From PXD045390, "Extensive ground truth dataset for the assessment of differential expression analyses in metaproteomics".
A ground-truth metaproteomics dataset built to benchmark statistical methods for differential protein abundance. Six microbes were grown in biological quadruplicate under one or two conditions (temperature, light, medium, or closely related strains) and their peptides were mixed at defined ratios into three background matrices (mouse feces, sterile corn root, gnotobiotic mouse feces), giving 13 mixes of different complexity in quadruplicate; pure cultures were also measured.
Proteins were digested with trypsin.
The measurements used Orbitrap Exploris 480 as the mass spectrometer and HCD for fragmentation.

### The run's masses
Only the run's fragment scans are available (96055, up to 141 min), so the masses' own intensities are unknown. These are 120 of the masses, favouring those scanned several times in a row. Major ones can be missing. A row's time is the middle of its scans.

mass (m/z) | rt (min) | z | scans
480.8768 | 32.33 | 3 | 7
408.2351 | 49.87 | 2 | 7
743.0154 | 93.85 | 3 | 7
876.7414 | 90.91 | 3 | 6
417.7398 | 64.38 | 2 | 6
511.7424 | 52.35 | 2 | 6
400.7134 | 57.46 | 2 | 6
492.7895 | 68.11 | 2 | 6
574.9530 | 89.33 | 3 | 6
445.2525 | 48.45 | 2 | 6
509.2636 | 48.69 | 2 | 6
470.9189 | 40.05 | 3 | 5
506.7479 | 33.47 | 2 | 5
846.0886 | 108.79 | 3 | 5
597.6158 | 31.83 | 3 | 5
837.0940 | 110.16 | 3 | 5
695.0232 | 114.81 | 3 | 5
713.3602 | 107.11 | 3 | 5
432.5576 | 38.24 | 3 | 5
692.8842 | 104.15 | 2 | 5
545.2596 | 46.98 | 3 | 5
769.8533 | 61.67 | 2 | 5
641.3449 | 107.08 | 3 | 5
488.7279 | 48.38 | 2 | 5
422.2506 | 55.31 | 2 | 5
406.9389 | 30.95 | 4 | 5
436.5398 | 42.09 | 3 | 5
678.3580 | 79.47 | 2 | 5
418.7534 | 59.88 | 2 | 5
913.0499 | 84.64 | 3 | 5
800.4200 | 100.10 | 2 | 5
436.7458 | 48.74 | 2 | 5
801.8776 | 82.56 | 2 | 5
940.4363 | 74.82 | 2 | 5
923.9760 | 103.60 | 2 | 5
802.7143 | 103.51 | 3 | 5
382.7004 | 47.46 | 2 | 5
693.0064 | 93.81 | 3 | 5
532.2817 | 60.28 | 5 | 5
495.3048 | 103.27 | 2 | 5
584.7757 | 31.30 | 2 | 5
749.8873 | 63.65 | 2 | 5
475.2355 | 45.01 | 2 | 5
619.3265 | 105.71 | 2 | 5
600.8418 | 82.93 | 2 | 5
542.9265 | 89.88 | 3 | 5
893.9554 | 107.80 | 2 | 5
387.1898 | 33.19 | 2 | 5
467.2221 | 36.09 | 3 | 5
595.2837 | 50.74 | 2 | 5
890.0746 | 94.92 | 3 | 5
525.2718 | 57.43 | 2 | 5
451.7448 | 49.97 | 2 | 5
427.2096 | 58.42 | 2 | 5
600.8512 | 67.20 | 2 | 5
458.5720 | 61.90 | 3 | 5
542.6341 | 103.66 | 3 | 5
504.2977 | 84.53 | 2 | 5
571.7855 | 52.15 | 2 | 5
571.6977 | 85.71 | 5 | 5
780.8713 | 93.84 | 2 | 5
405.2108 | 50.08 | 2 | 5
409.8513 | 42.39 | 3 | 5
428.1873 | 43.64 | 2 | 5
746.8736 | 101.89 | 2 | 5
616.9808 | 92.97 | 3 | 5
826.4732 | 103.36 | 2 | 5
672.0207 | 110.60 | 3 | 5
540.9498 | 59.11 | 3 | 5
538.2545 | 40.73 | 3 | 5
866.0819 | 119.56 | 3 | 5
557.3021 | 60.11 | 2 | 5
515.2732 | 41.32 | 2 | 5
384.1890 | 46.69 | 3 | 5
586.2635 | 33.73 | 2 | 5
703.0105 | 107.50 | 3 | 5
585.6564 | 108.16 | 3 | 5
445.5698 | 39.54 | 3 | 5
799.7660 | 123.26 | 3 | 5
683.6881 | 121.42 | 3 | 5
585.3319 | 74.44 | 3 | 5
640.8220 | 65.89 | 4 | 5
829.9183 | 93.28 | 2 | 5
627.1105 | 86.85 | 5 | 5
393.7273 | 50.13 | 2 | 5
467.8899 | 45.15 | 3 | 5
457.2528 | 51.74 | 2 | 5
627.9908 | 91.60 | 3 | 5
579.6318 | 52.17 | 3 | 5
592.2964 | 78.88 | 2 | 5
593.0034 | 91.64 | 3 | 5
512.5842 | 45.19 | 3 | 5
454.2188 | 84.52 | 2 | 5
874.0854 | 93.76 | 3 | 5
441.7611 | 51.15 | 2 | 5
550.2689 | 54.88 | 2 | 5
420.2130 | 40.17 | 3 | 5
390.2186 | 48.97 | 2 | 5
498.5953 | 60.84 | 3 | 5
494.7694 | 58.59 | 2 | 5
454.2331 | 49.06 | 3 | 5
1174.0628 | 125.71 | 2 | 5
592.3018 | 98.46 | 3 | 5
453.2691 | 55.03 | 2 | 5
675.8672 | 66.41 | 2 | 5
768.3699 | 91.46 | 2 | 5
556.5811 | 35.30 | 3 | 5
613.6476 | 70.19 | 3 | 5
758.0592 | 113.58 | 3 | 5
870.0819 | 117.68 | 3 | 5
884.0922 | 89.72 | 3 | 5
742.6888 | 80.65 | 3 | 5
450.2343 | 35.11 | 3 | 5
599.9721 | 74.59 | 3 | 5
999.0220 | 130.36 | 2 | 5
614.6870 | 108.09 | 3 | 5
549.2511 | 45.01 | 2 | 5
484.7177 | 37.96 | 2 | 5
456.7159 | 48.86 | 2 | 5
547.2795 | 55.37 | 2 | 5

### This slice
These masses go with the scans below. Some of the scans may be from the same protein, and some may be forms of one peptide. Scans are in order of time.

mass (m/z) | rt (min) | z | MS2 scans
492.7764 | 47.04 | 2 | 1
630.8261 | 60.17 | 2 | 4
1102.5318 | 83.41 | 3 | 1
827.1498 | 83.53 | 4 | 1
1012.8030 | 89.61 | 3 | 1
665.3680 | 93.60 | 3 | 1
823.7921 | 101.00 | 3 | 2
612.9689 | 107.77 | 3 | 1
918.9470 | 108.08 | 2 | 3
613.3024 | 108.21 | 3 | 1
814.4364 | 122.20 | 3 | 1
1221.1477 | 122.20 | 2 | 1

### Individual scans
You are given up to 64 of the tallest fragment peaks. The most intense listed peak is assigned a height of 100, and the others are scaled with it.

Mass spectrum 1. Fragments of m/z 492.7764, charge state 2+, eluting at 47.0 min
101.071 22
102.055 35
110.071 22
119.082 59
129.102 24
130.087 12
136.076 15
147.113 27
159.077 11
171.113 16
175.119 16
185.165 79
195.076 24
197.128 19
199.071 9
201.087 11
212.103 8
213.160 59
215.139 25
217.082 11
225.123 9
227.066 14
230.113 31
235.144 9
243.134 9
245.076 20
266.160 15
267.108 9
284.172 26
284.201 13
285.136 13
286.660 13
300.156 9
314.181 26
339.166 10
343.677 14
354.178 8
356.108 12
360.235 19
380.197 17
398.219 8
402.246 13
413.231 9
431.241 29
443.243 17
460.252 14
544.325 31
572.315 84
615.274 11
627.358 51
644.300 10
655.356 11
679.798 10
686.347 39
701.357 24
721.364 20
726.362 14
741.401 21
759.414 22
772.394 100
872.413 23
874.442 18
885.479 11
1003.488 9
Proposed peptides: unknown
Some peaks fit a peptide that may have been co-isolated: TQEDEDSQLFHK (3+, m/z 492.89): y1 147.113, b2 230.113, y2 284.172, y3 431.241, y4 544.325, y6 759.414, y7 874.442, y8 1003.488

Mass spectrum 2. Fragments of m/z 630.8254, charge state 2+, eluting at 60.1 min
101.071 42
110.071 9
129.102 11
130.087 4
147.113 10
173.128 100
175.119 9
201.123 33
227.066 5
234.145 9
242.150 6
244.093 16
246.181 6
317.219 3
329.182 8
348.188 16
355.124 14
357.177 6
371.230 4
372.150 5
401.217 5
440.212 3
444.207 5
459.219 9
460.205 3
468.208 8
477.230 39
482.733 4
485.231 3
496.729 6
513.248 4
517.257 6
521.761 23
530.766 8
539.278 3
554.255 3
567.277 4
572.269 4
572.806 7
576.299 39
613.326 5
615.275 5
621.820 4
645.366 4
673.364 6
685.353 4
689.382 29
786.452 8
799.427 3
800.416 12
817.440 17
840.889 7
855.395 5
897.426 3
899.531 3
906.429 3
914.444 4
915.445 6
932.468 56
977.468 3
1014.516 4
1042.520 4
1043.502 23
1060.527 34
Proposed peptides:
* SLQDQLVENSK | almost certain
Source protein: Polysaccharide chain length determinant N-terminal domain-containing protein (RL0810A, Q7WYS1, Rhizobium johnstonii)
Peak identities:
101.071 42 Imm-Q
110.071 9 ?
129.102 11 y1-H2O
130.087 4 y1-NH3
147.113 10 y1
173.128 100 a2
175.119 9 ?
201.123 33 b2
227.066 5 ?
234.145 9 y2
242.150 6 internal LQ
244.093 16 internal QD
246.181 6 ?
317.219 3 ?
329.182 8 b3
348.188 16 y3
355.124 14 ?
357.177 6 internal LQD
371.230 4 ?
372.150 5 internal QDQ
401.217 5 ?
440.212 3 ?
444.207 5 b4
459.219 9 y4-H2O
460.205 3 y4-NH3
468.208 8 ?
477.230 39 y4
482.733 4 ?
485.231 3 ?
496.729 6 ?
513.248 4 ?
517.257 6 ?
521.761 23 y9-H2O++
530.766 8 y9++
539.278 3 ?
554.255 3 b5-H2O
567.277 4 ?
572.269 4 b5
572.806 7 ?
576.299 39 y5
613.326 5 ?
615.275 5 ?
621.820 4 precursor-H2O++
645.366 4 ?
673.364 6 ?
685.353 4 b6
689.382 29 y6
786.452 8 ?
799.427 3 y7-H2O
800.416 12 y7-NH3
817.440 17 y7
840.889 7 ?
855.395 5 ?
897.426 3 ?
899.531 3 ?
906.429 3 ?
914.444 4 ?
915.445 6 y8-NH3
932.468 56 y8
977.468 3 ?
1014.516 4 ?
1042.520 4 y9-H2O
1043.502 23 y9-NH3
1060.527 34 y9

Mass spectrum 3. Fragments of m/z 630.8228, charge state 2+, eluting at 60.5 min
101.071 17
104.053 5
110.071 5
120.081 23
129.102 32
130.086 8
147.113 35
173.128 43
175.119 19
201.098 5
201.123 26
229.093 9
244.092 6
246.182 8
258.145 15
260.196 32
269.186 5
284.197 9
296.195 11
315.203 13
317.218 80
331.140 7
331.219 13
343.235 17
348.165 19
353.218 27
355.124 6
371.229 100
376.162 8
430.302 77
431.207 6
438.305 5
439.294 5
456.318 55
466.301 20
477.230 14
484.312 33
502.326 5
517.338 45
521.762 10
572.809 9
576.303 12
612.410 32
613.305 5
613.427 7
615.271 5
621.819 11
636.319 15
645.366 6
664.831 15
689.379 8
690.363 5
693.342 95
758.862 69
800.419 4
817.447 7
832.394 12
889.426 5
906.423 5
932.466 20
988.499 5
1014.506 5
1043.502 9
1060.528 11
The same precursor as scan 2 and at about the same time. The peaks in common include that scan's b2, y1, y4, y5, y6, y7, y8 and y9.
Proposed peptides:
* SLQDQLVENSK | almost certain
Source protein: Polysaccharide chain length determinant N-terminal domain-containing protein (RL0810A, Q7WYS1, Rhizobium johnstonii)
Peak identities:
101.071 17 Imm-Q
104.053 5 ?
110.071 5 ?
120.081 23 ?
129.102 32 y1-H2O
130.086 8 y1-NH3
147.113 35 y1
173.128 43 a2
175.119 19 ?
201.098 5 ?
201.123 26 b2
229.093 9 ?
244.092 6 ?
246.182 8 ?
258.145 15 ?
260.196 32 ?
269.186 5 ?
284.197 9 ?
296.195 11 ?
315.203 13 ?
317.218 80 ?
331.140 7 ?
331.219 13 ?
343.235 17 ?
348.165 19 ?
353.218 27 ?
355.124 6 ?
371.229 100 ?
376.162 8 ?
430.302 77 ?
431.207 6 ?
438.305 5 ?
439.294 5 ?
456.318 55 ?
466.301 20 ?
477.230 14 y4
484.312 33 ?
502.326 5 ?
517.338 45 ?
521.762 10 y9-H2O++
572.809 9 ?
576.303 12 y5
612.410 32 ?
613.305 5 ?
613.427 7 ?
615.271 5 ?
621.819 11 precursor-H2O++
636.319 15 ?
645.366 6 ?
664.831 15 ?
689.379 8 y6
690.363 5 ?
693.342 95 ?
758.862 69 ?
800.419 4 y7-NH3
817.447 7 y7
832.394 12 ?
889.426 5 ?
906.423 5 ?
932.466 20 y8
988.499 5 ?
1014.506 5 ?
1043.502 9 y9-NH3
1060.528 11 y9

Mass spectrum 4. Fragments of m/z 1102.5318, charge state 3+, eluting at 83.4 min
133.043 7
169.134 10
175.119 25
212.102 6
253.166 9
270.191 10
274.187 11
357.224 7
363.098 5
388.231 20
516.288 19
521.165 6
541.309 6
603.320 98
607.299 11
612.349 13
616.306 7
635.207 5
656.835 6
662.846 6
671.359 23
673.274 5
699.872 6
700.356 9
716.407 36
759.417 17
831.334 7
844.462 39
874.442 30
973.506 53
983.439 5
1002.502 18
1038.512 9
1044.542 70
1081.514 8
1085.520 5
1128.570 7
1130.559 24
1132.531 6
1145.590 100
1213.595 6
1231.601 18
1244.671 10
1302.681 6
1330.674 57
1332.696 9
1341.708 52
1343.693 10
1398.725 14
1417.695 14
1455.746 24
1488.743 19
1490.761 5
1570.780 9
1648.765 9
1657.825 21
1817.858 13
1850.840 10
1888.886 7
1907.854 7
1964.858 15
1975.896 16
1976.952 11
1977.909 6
Proposed peptides:
* LRSPSAFDQQTVSAC(cam)SDGGPVTAEQISQNVR | almost certain
Source protein: Polysaccharide chain length determinant N-terminal domain-containing protein (RL0810A, Q7WYS1, Rhizobium johnstonii)
Peak identities:
133.043 7 Imm-C(cam)
169.134 10 ?
175.119 25 y1
212.102 6 internal GGP
253.166 9 b2-NH3
270.191 10 b2
274.187 11 y2
357.224 7 b3
363.098 5 internal C(cam)SD
388.231 20 y3
516.288 19 y4
521.165 6 ?
541.309 6 b5
603.320 98 y5
607.299 11 b11-H2O++
612.349 13 b6
616.306 7 b11++
635.207 5 ?
656.835 6 b12-H2O++
662.846 6 y12-NH3++
671.359 23 y12++
673.274 5 ?
699.872 6 y13++
700.356 9 b13-H2O++
716.407 36 y6
759.417 17 b7
831.334 7 ?
844.462 39 y7
874.442 30 b8
973.506 53 y8
983.439 5 ?
1002.502 18 b9
1038.512 9 ?
1044.542 70 y9
1081.514 8 ?
1085.520 5 ?
1128.570 7 y10-NH3
1130.559 24 b10
1132.531 6 ?
1145.590 100 y10
1213.595 6 b11-H2O
1231.601 18 b11
1244.671 10 y11
1302.681 6 a12
1330.674 57 b12
1332.696 9 ?
1341.708 52 y12
1343.693 10 ?
1398.725 14 y13
1417.695 14 b13
1455.746 24 y14
1488.743 19 b14
1490.761 5 ?
1570.780 9 y15
1648.765 9 b15
1657.825 21 y16
1817.858 13 y17
1850.840 10 b17
1888.886 7 y18
1907.854 7 b18
1964.858 15 b19
1975.896 16 y19
1976.952 11 ?
1977.909 6 ?

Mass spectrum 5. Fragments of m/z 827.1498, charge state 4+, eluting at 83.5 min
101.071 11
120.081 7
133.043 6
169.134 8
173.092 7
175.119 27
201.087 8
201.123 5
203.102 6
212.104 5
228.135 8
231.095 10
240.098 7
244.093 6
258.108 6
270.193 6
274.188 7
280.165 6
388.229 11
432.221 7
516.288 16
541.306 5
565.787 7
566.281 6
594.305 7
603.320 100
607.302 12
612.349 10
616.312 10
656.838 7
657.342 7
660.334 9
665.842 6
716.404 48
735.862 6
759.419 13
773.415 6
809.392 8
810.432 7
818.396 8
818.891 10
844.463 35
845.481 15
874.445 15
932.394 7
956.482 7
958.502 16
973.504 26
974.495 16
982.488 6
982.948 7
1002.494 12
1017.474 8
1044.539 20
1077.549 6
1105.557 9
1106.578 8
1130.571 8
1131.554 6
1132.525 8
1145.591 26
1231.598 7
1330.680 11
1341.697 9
Same neutral mass as scan 4, in a different charge state and at about the same time. Recurring here: that scan's y4, y5, y6, y7, y8, y9, y10 and y12.
Proposed peptides:
* LRSPSAFDQQTVSAC(cam)SDGGPVTAEQISQNVR | almost certain
Source protein: Polysaccharide chain length determinant N-terminal domain-containing protein (RL0810A, Q7WYS1, Rhizobium johnstonii)
Peak identities:
101.071 11 Imm-Q
120.081 7 Imm-F
133.043 6 Imm-C(cam)
169.134 8 ?
173.092 7 internal TA
175.119 27 y1
201.087 8 internal AE
201.123 5 internal TV
203.102 6 ?
212.104 5 internal GGP
228.135 8 ?
231.095 10 ?
240.098 7 internal EQ-H2O
244.093 6 internal DQ
258.108 6 internal EQ
270.193 6 b2
274.188 7 y2
280.165 6 ?
388.229 11 y3
432.221 7 ?
516.288 16 y4
541.306 5 b5
565.787 7 b10++
566.281 6 ?
594.305 7 ?
603.320 100 y5
607.302 12 b11-H2O++
612.349 10 b6
616.312 10 b11++
656.838 7 b12-H2O++
657.342 7 b12-H2O++ iso1
660.334 9 ?
665.842 6 b12++
716.404 48 y6
735.862 6 b14-H2O++
759.419 13 b7
773.415 6 ?
809.392 8 ?
810.432 7 ?
818.396 8 ?
818.891 10 ?
844.463 35 y7
845.481 15 ?
874.445 15 b8
932.394 7 ?
956.482 7 y8-NH3
958.502 16 ?
973.504 26 y8
974.495 16 ?
982.488 6 ?
982.948 7 b19++
1002.494 12 b9
1017.474 8 ?
1044.539 20 y9
1077.549 6 ?
1105.557 9 ?
1106.578 8 ?
1130.571 8 b10
1131.554 6 ?
1132.525 8 ?
1145.591 26 y10
1231.598 7 b11
1330.680 11 b12
1341.697 9 y12
Likely co-fragmented peptide: TETDTFGQIEVAADR (2+, m/z 826.89): b2 231.095, y4 432.221, y6 660.334, y7 773.415, y10 1105.557

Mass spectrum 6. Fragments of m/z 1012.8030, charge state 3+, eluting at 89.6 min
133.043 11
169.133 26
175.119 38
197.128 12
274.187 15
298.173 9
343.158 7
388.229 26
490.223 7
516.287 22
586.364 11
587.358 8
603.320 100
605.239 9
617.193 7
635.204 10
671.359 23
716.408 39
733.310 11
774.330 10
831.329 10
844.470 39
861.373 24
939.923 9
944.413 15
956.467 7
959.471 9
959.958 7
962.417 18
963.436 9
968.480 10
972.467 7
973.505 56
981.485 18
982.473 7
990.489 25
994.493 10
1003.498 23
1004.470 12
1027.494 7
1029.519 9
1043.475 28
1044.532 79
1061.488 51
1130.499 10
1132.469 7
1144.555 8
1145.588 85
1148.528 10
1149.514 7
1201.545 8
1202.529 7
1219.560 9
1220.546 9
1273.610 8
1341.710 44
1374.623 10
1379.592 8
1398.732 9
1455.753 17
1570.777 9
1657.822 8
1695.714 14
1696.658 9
Compared with scan 5, this peptide measures about 269.18 Da lighter. The peaks in common include scan 5's y4, y5, y6, y7, y8, y9, y10 and y12. Moved by the same mass: scan 5's b6 to 343.158 (b4 here), b9 to 733.310 (b7 here), b10 to 861.373 (b8 here), b11 to 962.417 (b9 here), b12 to 1061.488 (b10 here).
Proposed peptides:
* SPSAFDQQTVSAC(cam)SDGGPVTAEQISQNVR | almost certain
Source protein: Polysaccharide chain length determinant N-terminal domain-containing protein (RL0810A, Q7WYS1, Rhizobium johnstonii)
Peak identities:
133.043 11 Imm-C(cam)
169.133 26 internal PV-CO
175.119 38 y1
197.128 12 internal PV
274.187 15 y2
298.173 9 internal PVT
343.158 7 b4
388.229 26 y3
490.223 7 b5
516.287 22 y4
586.364 11 ?
587.358 8 ?
603.320 100 y5
605.239 9 ?
617.193 7 ?
635.204 10 ?
671.359 23 y12++
716.408 39 y6
733.310 11 b7
774.330 10 ?
831.329 10 ?
844.470 39 y7
861.373 24 b8
939.923 9 ?
944.413 15 b9-H2O
956.467 7 y8-NH3
959.471 9 ?
959.958 7 ?
962.417 18 b9
963.436 9 ?
968.480 10 ?
972.467 7 ?
973.505 56 y8
981.485 18 ?
982.473 7 ?
990.489 25 ?
994.493 10 ?
1003.498 23 ?
1004.470 12 ?
1027.494 7 ?
1029.519 9 ?
1043.475 28 b10-H2O
1044.532 79 y9
1061.488 51 b10
1130.499 10 b11-H2O
1132.469 7 ?
1144.555 8 ?
1145.588 85 y10
1148.528 10 b11
1149.514 7 ?
1201.545 8 b12-H2O
1202.529 7 b12-NH3
1219.560 9 b12
1220.546 9 ?
1273.610 8 ?
1341.710 44 y12
1374.623 10 y26-NH3++
1379.592 8 b13
1398.732 9 y13
1455.753 17 y14
1570.777 9 y15
1657.822 8 y16
1695.714 14 ?
1696.658 9 ?

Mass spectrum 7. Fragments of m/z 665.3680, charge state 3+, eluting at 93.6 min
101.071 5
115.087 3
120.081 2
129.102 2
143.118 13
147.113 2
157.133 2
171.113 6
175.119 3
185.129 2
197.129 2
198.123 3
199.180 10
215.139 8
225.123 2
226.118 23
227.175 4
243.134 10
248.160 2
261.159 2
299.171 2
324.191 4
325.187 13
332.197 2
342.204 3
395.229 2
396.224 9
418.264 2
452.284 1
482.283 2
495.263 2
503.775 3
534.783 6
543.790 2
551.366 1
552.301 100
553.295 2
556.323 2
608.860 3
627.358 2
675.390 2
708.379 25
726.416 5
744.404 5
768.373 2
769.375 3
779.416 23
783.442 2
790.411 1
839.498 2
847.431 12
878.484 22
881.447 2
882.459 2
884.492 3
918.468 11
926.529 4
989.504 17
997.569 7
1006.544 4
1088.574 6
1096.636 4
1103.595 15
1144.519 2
Proposed peptides:
* GIQEQQTLVASISLEHLK | highly likely
Source protein: Polysaccharide chain length determinant N-terminal domain-containing protein (RL0810A, Q7WYS1, Rhizobium johnstonii)
Peak identities:
101.071 5 Imm-Q
115.087 3 ?
120.081 2 ?
129.102 2 y1-H2O
143.118 13 a2
147.113 2 y1
157.133 2 ?
171.113 6 b2
175.119 3 ?
185.129 2 ?
197.129 2 ?
198.123 3 ?
199.180 10 ?
215.139 8 ?
225.123 2 ?
226.118 23 ?
227.175 4 ?
243.134 10 ?
248.160 2 ?
261.159 2 ?
299.171 2 b3
324.191 4 ?
325.187 13 ?
332.197 2 ?
342.204 3 ?
395.229 2 ?
396.224 9 ?
418.264 2 ?
452.284 1 ?
482.283 2 ?
495.263 2 ?
503.775 3 ?
534.783 6 ?
543.790 2 ?
551.366 1 ?
552.301 100 ?
553.295 2 ?
556.323 2 ?
608.860 3 ?
627.358 2 ?
675.390 2 ?
708.379 25 ?
726.416 5 y6
744.404 5 ?
768.373 2 ?
769.375 3 ?
779.416 23 ?
783.442 2 ?
790.411 1 ?
839.498 2 y7
847.431 12 ?
878.484 22 ?
881.447 2 ?
882.459 2 ?
884.492 3 ?
918.468 11 ?
926.529 4 y8
989.504 17 ?
997.569 7 y9
1006.544 4 ?
1088.574 6 ?
1096.636 4 y10
1103.595 15 ?
1144.519 2 ?
Likely co-fragmented peptide: ELVAAGDWAGITK (2+, m/z 665.85): b2 243.134, y2 248.160, b3 342.204, y4 418.264, y7 790.411, y8 847.431, y9 918.468, y10 989.504, y11 1088.574

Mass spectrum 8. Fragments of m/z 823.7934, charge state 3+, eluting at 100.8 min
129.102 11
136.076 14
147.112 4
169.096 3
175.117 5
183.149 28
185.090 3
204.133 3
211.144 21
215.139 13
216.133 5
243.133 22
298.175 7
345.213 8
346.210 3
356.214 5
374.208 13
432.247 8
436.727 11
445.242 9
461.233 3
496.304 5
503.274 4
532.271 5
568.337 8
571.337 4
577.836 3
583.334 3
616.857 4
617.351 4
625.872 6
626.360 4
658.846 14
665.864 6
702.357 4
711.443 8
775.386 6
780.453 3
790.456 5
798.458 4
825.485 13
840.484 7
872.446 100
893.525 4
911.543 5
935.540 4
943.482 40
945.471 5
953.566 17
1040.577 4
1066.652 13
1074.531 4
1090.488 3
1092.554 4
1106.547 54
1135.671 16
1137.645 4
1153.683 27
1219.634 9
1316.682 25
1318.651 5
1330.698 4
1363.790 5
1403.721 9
Proposed peptides:
* LELSKPATLLSPIYAPSNAASPTK | almost certain
Source protein: Polysaccharide chain length determinant N-terminal domain-containing protein (RL0810A, Q7WYS1, Rhizobium johnstonii)
Peak identities:
129.102 11 y1-H2O
136.076 14 Imm-Y
147.112 4 y1
169.096 3 internal PA
175.117 5 ?
183.149 28 internal PI-CO
185.090 3 internal SP
204.133 3 ?
211.144 21 internal PI
215.139 13 a2
216.133 5 internal SK
243.133 22 b2
298.175 7 internal LSP
345.213 8 y3
346.210 3 ?
356.214 5 b3
374.208 13 internal PIY
432.247 8 y4
436.727 11 y9++
445.242 9 internal PIYA
461.233 3 ?
496.304 5 ?
503.274 4 ?
532.271 5 ?
568.337 8 b11-H2O++
571.337 4 b5
577.836 3 ?
583.334 3 ?
616.857 4 b12-H2O++
617.351 4 b12-NH3++
625.872 6 b12++
626.360 4 ?
658.846 14 y13++
665.864 6 ?
702.357 4 y14++
711.443 8 ?
775.386 6 y8
780.453 3 ?
790.456 5 b15-H2O++
798.458 4 ?
825.485 13 ?
840.484 7 b8
872.446 100 y9
893.525 4 ?
911.543 5 ?
935.540 4 ?
943.482 40 y10
945.471 5 ?
953.566 17 b9
1040.577 4 ?
1066.652 13 b10
1074.531 4 ?
1090.488 3 ?
1092.554 4 ?
1106.547 54 y11
1135.671 16 b11-H2O
1137.645 4 ?
1153.683 27 b11
1219.634 9 y12
1316.682 25 y13
1318.651 5 ?
1330.698 4 ?
1363.790 5 ?
1403.721 9 y14

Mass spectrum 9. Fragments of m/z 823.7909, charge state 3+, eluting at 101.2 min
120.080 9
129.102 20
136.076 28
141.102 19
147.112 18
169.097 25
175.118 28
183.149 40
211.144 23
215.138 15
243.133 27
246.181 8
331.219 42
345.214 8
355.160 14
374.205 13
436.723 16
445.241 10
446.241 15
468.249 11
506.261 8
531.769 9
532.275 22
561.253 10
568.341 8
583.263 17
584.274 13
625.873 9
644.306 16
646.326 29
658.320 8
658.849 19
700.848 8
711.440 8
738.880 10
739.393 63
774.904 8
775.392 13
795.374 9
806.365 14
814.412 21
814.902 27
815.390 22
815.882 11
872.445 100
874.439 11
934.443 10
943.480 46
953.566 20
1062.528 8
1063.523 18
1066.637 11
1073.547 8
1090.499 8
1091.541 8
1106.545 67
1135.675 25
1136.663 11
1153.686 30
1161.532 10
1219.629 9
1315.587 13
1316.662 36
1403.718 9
Same precursor as scan 8 and at about the same time. Recurring here: that scan's y9, y9++, y10, y11, y12, y13, y13++ and y14.
Proposed peptides:
* LELSKPATLLSPIYAPSNAASPTK | highly likely
Source protein: Polysaccharide chain length determinant N-terminal domain-containing protein (RL0810A, Q7WYS1, Rhizobium johnstonii)
Peak identities:
120.080 9 ?
129.102 20 y1-H2O
136.076 28 Imm-Y
141.102 19 internal PA-CO
147.112 18 y1
169.097 25 internal PA
175.118 28 ?
183.149 40 internal PI-CO
211.144 23 internal PI
215.138 15 a2
243.133 27 b2
246.181 8 ?
331.219 42 ?
345.214 8 y3
355.160 14 ?
374.205 13 internal PIY
436.723 16 y9++
445.241 10 internal PIYA
446.241 15 ?
468.249 11 ?
506.261 8 ?
531.769 9 ?
532.275 22 ?
561.253 10 ?
568.341 8 b11-H2O++
583.263 17 ?
584.274 13 ?
625.873 9 b12++
644.306 16 ?
646.326 29 ?
658.320 8 ?
658.849 19 y13++
700.848 8 ?
711.440 8 ?
738.880 10 ?
739.393 63 ?
774.904 8 ?
775.392 13 y8
795.374 9 ?
806.365 14 ?
814.412 21 ?
814.902 27 ?
815.390 22 ?
815.882 11 ?
872.445 100 y9
874.439 11 ?
934.443 10 ?
943.480 46 y10
953.566 20 b9
1062.528 8 ?
1063.523 18 ?
1066.637 11 b10
1073.547 8 ?
1090.499 8 ?
1091.541 8 ?
1106.545 67 y11
1135.675 25 b11-H2O
1136.663 11 b11-NH3
1153.686 30 b11
1161.532 10 ?
1219.629 9 y12
1315.587 13 ?
1316.662 36 y13
1403.718 9 y14

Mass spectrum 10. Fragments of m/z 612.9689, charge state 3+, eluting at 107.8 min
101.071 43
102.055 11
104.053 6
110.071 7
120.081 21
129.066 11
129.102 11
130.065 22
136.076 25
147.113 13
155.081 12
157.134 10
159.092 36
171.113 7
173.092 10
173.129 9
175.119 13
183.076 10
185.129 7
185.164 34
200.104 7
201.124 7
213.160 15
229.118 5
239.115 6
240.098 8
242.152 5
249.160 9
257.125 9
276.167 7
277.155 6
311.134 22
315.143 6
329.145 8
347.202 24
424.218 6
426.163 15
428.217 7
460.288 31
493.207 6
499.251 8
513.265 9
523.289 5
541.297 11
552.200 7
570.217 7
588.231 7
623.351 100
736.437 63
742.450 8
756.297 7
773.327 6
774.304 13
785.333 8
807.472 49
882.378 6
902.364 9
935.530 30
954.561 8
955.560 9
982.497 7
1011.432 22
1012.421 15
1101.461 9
Proposed peptides:
* EAQDSGWQQAIYLATR | almost certain
Source protein: Polysaccharide chain length determinant N-terminal domain-containing protein (RL0810A, Q7WYS1, Rhizobium johnstonii)
Peak identities:
101.071 43 Imm-Q
102.055 11 a1
104.053 6 ?
110.071 7 ?
120.081 21 ?
129.066 11 ?
129.102 11 ?
130.065 22 ?
136.076 25 Imm-Y
147.113 13 ?
155.081 12 ?
157.134 10 internal AI-CO
159.092 36 Imm-W
171.113 7 ?
173.092 10 a2
173.129 9 ?
175.119 13 y1
183.076 10 b2-H2O
185.129 7 internal AI
185.164 34 ?
200.104 7 internal AQ
201.124 7 ?
213.160 15 ?
229.118 5 ?
239.115 6 ?
240.098 8 ?
242.152 5 ?
249.160 9 internal IY-CO
257.125 9 internal QQ
276.167 7 y2
277.155 6 internal IY
311.134 22 b3-H2O
315.143 6 internal WQ
329.145 8 b3
347.202 24 y3
424.218 6 ?
426.163 15 b4-H2O
428.217 7 ?
460.288 31 y4
493.207 6 ?
499.251 8 ?
513.265 9 ?
523.289 5 y9-H2O++
541.297 11 ?
552.200 7 ?
570.217 7 b6-H2O
588.231 7 b6
623.351 100 y5
736.437 63 y6
742.450 8 ?
756.297 7 b7-H2O
773.327 6 ?
774.304 13 b7
785.333 8 ?
807.472 49 y7
882.378 6 ?
902.364 9 b8
935.530 30 y8
954.561 8 ?
955.560 9 ?
982.497 7 ?
1011.432 22 ?
1012.421 15 ?
1101.461 9 b10

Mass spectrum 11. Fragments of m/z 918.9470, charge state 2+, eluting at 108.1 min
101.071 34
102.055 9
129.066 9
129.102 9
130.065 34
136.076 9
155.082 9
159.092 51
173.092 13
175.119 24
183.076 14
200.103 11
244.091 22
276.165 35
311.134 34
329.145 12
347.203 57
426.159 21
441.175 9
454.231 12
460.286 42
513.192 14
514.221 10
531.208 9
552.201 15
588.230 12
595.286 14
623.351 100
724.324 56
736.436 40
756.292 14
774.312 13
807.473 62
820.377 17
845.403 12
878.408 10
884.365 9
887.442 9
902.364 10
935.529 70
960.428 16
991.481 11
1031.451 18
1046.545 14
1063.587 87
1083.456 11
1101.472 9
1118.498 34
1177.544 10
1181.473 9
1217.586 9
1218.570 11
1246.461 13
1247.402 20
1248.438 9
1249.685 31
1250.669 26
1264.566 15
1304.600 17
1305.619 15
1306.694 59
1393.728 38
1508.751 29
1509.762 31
Same neutral mass as scan 10, at another charge and at about the same time. Shared peaks include scan 10's y1, y2, y3, y4, y5, y6, y7 and y8.
Proposed peptides:
* EAQDSGWQQAIYLATR | almost certain
Source protein: Polysaccharide chain length determinant N-terminal domain-containing protein (RL0810A, Q7WYS1, Rhizobium johnstonii)
Peak identities:
101.071 34 Imm-Q
102.055 9 a1
129.066 9 ?
129.102 9 ?
130.065 34 ?
136.076 9 Imm-Y
155.082 9 ?
159.092 51 Imm-W
173.092 13 a2
175.119 24 y1
183.076 14 b2-H2O
200.103 11 internal AQ
244.091 22 internal QD
276.165 35 y2
311.134 34 b3-H2O
329.145 12 b3
347.203 57 y3
426.159 21 b4-H2O
441.175 9 ?
454.231 12 ?
460.286 42 y4
513.192 14 b5-H2O
514.221 10 ?
531.208 9 b5
552.201 15 ?
588.230 12 b6
595.286 14 ?
623.351 100 y5
724.324 56 ?
736.436 40 y6
756.292 14 b7-H2O
774.312 13 b7
807.473 62 y7
820.377 17 ?
845.403 12 ?
878.408 10 ?
884.365 9 b8-H2O
887.442 9 ?
902.364 10 b8
935.529 70 y8
960.428 16 ?
991.481 11 ?
1031.451 18 ?
1046.545 14 ?
1063.587 87 y9
1083.456 11 b10-H2O
1101.472 9 b10
1118.498 34 ?
1177.544 10 ?
1181.473 9 ?
1217.586 9 ?
1218.570 11 ?
1246.461 13 ?
1247.402 20 ?
1248.438 9 ?
1249.685 31 y10
1250.669 26 ?
1264.566 15 ?
1304.600 17 ?
1305.619 15 ?
1306.694 59 y11
1393.728 38 y12
1508.751 29 y13
1509.762 31 y13 iso1

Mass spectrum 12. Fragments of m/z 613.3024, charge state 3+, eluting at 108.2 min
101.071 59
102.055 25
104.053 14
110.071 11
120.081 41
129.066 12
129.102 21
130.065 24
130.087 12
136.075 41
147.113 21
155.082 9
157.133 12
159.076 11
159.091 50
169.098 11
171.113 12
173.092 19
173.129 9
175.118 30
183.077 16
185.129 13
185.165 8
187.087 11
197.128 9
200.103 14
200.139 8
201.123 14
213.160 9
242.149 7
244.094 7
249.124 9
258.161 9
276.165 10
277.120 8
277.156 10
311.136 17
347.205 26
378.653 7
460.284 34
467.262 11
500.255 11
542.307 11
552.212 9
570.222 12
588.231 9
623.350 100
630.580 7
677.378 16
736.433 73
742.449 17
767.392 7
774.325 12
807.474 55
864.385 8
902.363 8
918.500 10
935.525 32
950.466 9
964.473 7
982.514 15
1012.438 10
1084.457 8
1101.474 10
Proposed peptides:
* EAQDSGWQQAIYLATR via the M+1 peak | almost certain
Source protein: Polysaccharide chain length determinant N-terminal domain-containing protein (RL0810A, Q7WYS1, Rhizobium johnstonii)
Peak identities:
101.071 59 Imm-Q
102.055 25 a1
104.053 14 ?
110.071 11 ?
120.081 41 ?
129.066 12 ?
129.102 21 ?
130.065 24 ?
130.087 12 ?
136.075 41 Imm-Y
147.113 21 ?
155.082 9 ?
157.133 12 internal AI-CO
159.076 11 ?
159.091 50 Imm-W
169.098 11 ?
171.113 12 ?
173.092 19 a2
173.129 9 ?
175.118 30 y1
183.077 16 b2-H2O
185.129 13 internal AI
185.165 8 ?
187.087 11 ?
197.128 9 ?
200.103 14 internal AQ
200.139 8 ?
201.123 14 ?
213.160 9 ?
242.149 7 ?
244.094 7 internal QD
249.124 9 ?
258.161 9 y2-H2O
276.165 10 y2
277.120 8 ?
277.156 10 internal IY
311.136 17 b3-H2O
347.205 26 y3
378.653 7 ?
460.284 34 y4
467.262 11 ?
500.255 11 ?
542.307 11 ?
552.212 9 ?
570.222 12 b6-H2O
588.231 9 b6
623.350 100 y5
630.580 7 ?
677.378 16 ?
736.433 73 y6
742.449 17 ?
767.392 7 ?
774.325 12 ?
807.474 55 y7
864.385 8 ?
902.363 8 b8
918.500 10 y8-NH3
935.525 32 y8
950.466 9 ?
964.473 7 ?
982.514 15 ?
1012.438 10 ?
1084.457 8 ?
1101.474 10 b10

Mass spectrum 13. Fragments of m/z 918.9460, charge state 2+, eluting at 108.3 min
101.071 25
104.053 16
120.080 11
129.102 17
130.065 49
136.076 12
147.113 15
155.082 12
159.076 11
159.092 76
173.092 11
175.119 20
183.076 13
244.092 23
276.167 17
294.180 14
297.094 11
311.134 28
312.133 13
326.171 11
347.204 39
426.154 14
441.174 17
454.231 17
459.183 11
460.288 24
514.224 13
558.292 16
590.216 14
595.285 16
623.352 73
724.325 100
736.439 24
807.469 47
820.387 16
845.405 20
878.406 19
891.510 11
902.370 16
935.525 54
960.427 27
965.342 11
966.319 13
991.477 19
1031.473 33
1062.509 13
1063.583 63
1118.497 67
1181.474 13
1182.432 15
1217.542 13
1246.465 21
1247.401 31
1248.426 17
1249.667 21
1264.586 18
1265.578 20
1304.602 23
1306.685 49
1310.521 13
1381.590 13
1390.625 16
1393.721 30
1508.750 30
Same precursor as scan 11 and at about the same time. The peaks in common include scan 11's y6, y7, y8, y9, y10, y11, y12 and y13.
Proposed peptides:
* EAQDSGWQQAIYLATR | almost certain
Source protein: Polysaccharide chain length determinant N-terminal domain-containing protein (RL0810A, Q7WYS1, Rhizobium johnstonii)
Peak identities:
101.071 25 Imm-Q
104.053 16 ?
120.080 11 ?
129.102 17 ?
130.065 49 ?
136.076 12 Imm-Y
147.113 15 ?
155.082 12 ?
159.076 11 ?
159.092 76 Imm-W
173.092 11 a2
175.119 20 y1
183.076 13 b2-H2O
244.092 23 internal QD
276.167 17 y2
294.180 14 ?
297.094 11 ?
311.134 28 b3-H2O
312.133 13 ?
326.171 11 ?
347.204 39 y3
426.154 14 ?
441.174 17 ?
454.231 17 ?
459.183 11 ?
460.288 24 y4
514.224 13 ?
558.292 16 ?
590.216 14 ?
595.285 16 ?
623.352 73 y5
724.325 100 ?
736.439 24 y6
807.469 47 y7
820.387 16 ?
845.405 20 ?
878.406 19 ?
891.510 11 ?
902.370 16 b8
935.525 54 y8
960.427 27 ?
965.342 11 ?
966.319 13 ?
991.477 19 ?
1031.473 33 ?
1062.509 13 ?
1063.583 63 y9
1118.497 67 ?
1181.474 13 ?
1182.432 15 ?
1217.542 13 ?
1246.465 21 ?
1247.401 31 ?
1248.426 17 ?
1249.667 21 y10
1264.586 18 ?
1265.578 20 ?
1304.602 23 ?
1306.685 49 y11
1310.521 13 ?
1381.590 13 ?
1390.625 16 ?
1393.721 30 y12
1508.750 30 y13

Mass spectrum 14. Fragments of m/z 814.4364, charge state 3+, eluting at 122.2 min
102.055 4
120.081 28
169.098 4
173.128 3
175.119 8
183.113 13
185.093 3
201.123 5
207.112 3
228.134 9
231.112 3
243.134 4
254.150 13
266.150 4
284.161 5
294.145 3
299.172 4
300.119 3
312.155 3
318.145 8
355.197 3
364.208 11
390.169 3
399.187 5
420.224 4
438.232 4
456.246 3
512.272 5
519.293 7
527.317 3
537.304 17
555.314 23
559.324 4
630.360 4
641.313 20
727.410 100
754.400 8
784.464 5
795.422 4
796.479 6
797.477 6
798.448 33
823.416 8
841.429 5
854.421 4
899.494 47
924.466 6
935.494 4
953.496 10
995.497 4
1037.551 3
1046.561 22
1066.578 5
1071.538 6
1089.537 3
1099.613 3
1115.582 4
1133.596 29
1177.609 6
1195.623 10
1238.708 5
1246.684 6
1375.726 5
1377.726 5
Proposed peptides:
* VTAPSVPSDVIEISFTAPAAELAR | almost certain
Source protein: Polysaccharide chain length determinant N-terminal domain-containing protein (RL0810A, Q7WYS1, Rhizobium johnstonii)
Peak identities:
102.055 4 Imm-E
120.081 28 Imm-F
169.098 4 internal AP
173.128 3 a2
175.119 8 y1
183.113 13 b2-H2O
185.093 3 internal PS
201.123 5 b2
207.112 3 ?
228.134 9 ?
231.112 3 ?
243.134 4 internal IE
254.150 13 b3-H2O
266.150 4 internal PSV-H2O
284.161 5 internal PSV
294.145 3 ?
299.172 4 ?
300.119 3 internal PSD
312.155 3 ?
318.145 8 ?
355.197 3 internal APSV
364.208 11 y7++
390.169 3 ?
399.187 5 internal VPSD
420.224 4 ?
438.232 4 b5-H2O
456.246 3 b5
512.272 5 internal PSDVI
519.293 7 ?
527.317 3 a6
537.304 17 b6-H2O
555.314 23 b6
559.324 4 y5
630.360 4 y6
641.313 20 internal PSDVIE
727.410 100 y7
754.400 8 ?
784.464 5 ?
795.422 4 ?
796.479 6 ?
797.477 6 ?
798.448 33 y8
823.416 8 ?
841.429 5 ?
854.421 4 b9
899.494 47 y9
924.466 6 ?
935.494 4 ?
953.496 10 b10
995.497 4 ?
1037.551 3 ?
1046.561 22 y10
1066.578 5 b11
1071.538 6 ?
1089.537 3 ?
1099.613 3 ?
1115.582 4 y11-H2O
1133.596 29 y11
1177.609 6 b12-H2O
1195.623 10 b12
1238.708 5 ?
1246.684 6 y12
1375.726 5 y13
1377.726 5 b14-H2O

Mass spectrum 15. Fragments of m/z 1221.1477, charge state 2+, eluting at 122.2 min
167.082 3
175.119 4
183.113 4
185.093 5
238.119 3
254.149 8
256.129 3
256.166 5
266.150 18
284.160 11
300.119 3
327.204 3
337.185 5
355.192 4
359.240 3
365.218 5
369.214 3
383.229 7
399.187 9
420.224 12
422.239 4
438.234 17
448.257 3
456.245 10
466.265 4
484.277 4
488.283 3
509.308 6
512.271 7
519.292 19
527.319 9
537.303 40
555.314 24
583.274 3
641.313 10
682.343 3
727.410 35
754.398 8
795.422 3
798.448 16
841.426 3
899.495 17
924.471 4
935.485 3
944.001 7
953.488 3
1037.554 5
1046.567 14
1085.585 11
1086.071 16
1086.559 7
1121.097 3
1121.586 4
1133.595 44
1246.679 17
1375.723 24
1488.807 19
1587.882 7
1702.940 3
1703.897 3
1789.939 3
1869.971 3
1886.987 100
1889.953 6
Same neutral mass as scan 14, in a different charge state and at about the same time. Shared peaks include that scan's y1, y7, y8, y9, y10, y11, y12 and y13.
Proposed peptides:
* VTAPSVPSDVIEISFTAPAAELAR | almost certain
Source protein: Polysaccharide chain length determinant N-terminal domain-containing protein (RL0810A, Q7WYS1, Rhizobium johnstonii)
Peak identities:
167.082 3 internal PS-H2O
175.119 4 y1
183.113 4 b2-H2O
185.093 5 internal PS
238.119 3 internal APS-H2O
254.149 8 b3-H2O
256.129 3 internal APS
256.166 5 ?
266.150 18 internal PSV-H2O
284.160 11 internal PSV
300.119 3 internal PSD
327.204 3 ?
337.185 5 ?
355.192 4 ?
359.240 3 y3
365.218 5 ?
369.214 3 b4
383.229 7 ?
399.187 9 internal VPSD
420.224 12 ?
422.239 4 ?
438.234 17 b5-H2O
448.257 3 ?
456.245 10 b5
466.265 4 ?
484.277 4 ?
488.283 3 y4
509.308 6 ?
512.271 7 internal PSDVI
519.292 19 ?
527.319 9 a6
537.303 40 b6-H2O
555.314 24 b6
583.274 3 internal PSVPSD
641.313 10 internal PSDVIE
682.343 3 ?
727.410 35 y7
754.398 8 ?
795.422 3 ?
798.448 16 y8
841.426 3 ?
899.495 17 y9
924.471 4 ?
935.485 3 b10-H2O
944.001 7 y18++
953.488 3 b10
1037.554 5 ?
1046.567 14 y10
1085.585 11 ?
1086.071 16 ?
1086.559 7 ?
1121.097 3 y22++
1121.586 4 ?
1133.595 44 y11
1246.679 17 y12
1375.723 24 y13
1488.807 19 y14
1587.882 7 y15
1702.940 3 ?
1703.897 3 ?
1789.939 3 y17
1869.971 3 y18-NH3
1886.987 100 y18
1889.953 6 ?

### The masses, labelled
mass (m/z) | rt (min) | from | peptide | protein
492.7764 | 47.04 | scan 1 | unknown | -
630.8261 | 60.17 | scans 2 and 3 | SLQDQLVENSK | Polysaccharide chain length determinant N-terminal domain-containing protein (Q7WYS1)
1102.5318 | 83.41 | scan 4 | LRSPSAFDQQTVSAC(cam)SDGGPVTAEQISQNVR | Polysaccharide chain length determinant N-terminal domain-containing protein (Q7WYS1)
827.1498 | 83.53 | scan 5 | LRSPSAFDQQTVSAC(cam)SDGGPVTAEQISQNVR | Polysaccharide chain length determinant N-terminal domain-containing protein (Q7WYS1)
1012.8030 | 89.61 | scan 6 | SPSAFDQQTVSAC(cam)SDGGPVTAEQISQNVR | Polysaccharide chain length determinant N-terminal domain-containing protein (Q7WYS1)
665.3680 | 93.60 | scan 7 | GIQEQQTLVASISLEHLK | Polysaccharide chain length determinant N-terminal domain-containing protein (Q7WYS1)
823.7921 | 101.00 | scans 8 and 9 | LELSKPATLLSPIYAPSNAASPTK | Polysaccharide chain length determinant N-terminal domain-containing protein (Q7WYS1)
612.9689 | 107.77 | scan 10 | EAQDSGWQQAIYLATR | Polysaccharide chain length determinant N-terminal domain-containing protein (Q7WYS1)
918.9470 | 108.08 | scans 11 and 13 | EAQDSGWQQAIYLATR | Polysaccharide chain length determinant N-terminal domain-containing protein (Q7WYS1)
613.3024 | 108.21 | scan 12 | EAQDSGWQQAIYLATR via the M+1 peak | Polysaccharide chain length determinant N-terminal domain-containing protein (Q7WYS1)
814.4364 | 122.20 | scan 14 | VTAPSVPSDVIEISFTAPAAELAR | Polysaccharide chain length determinant N-terminal domain-containing protein (Q7WYS1)
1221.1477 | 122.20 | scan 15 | VTAPSVPSDVIEISFTAPAAELAR | Polysaccharide chain length determinant N-terminal domain-containing protein (Q7WYS1)

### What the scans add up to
- Scans 2, 3, 4, 5, 6, 7, 8, 9, 10, 11, 12, 13, 14 and 15: 7 peptides of Polysaccharide chain length determinant N-terminal domain-containing protein (RL0810A, Q7WYS1, Rhizobium johnstonii). These scans cover residues 84-138, 147-164, 169-179, 183-198 and 215-238 of its 275 residues.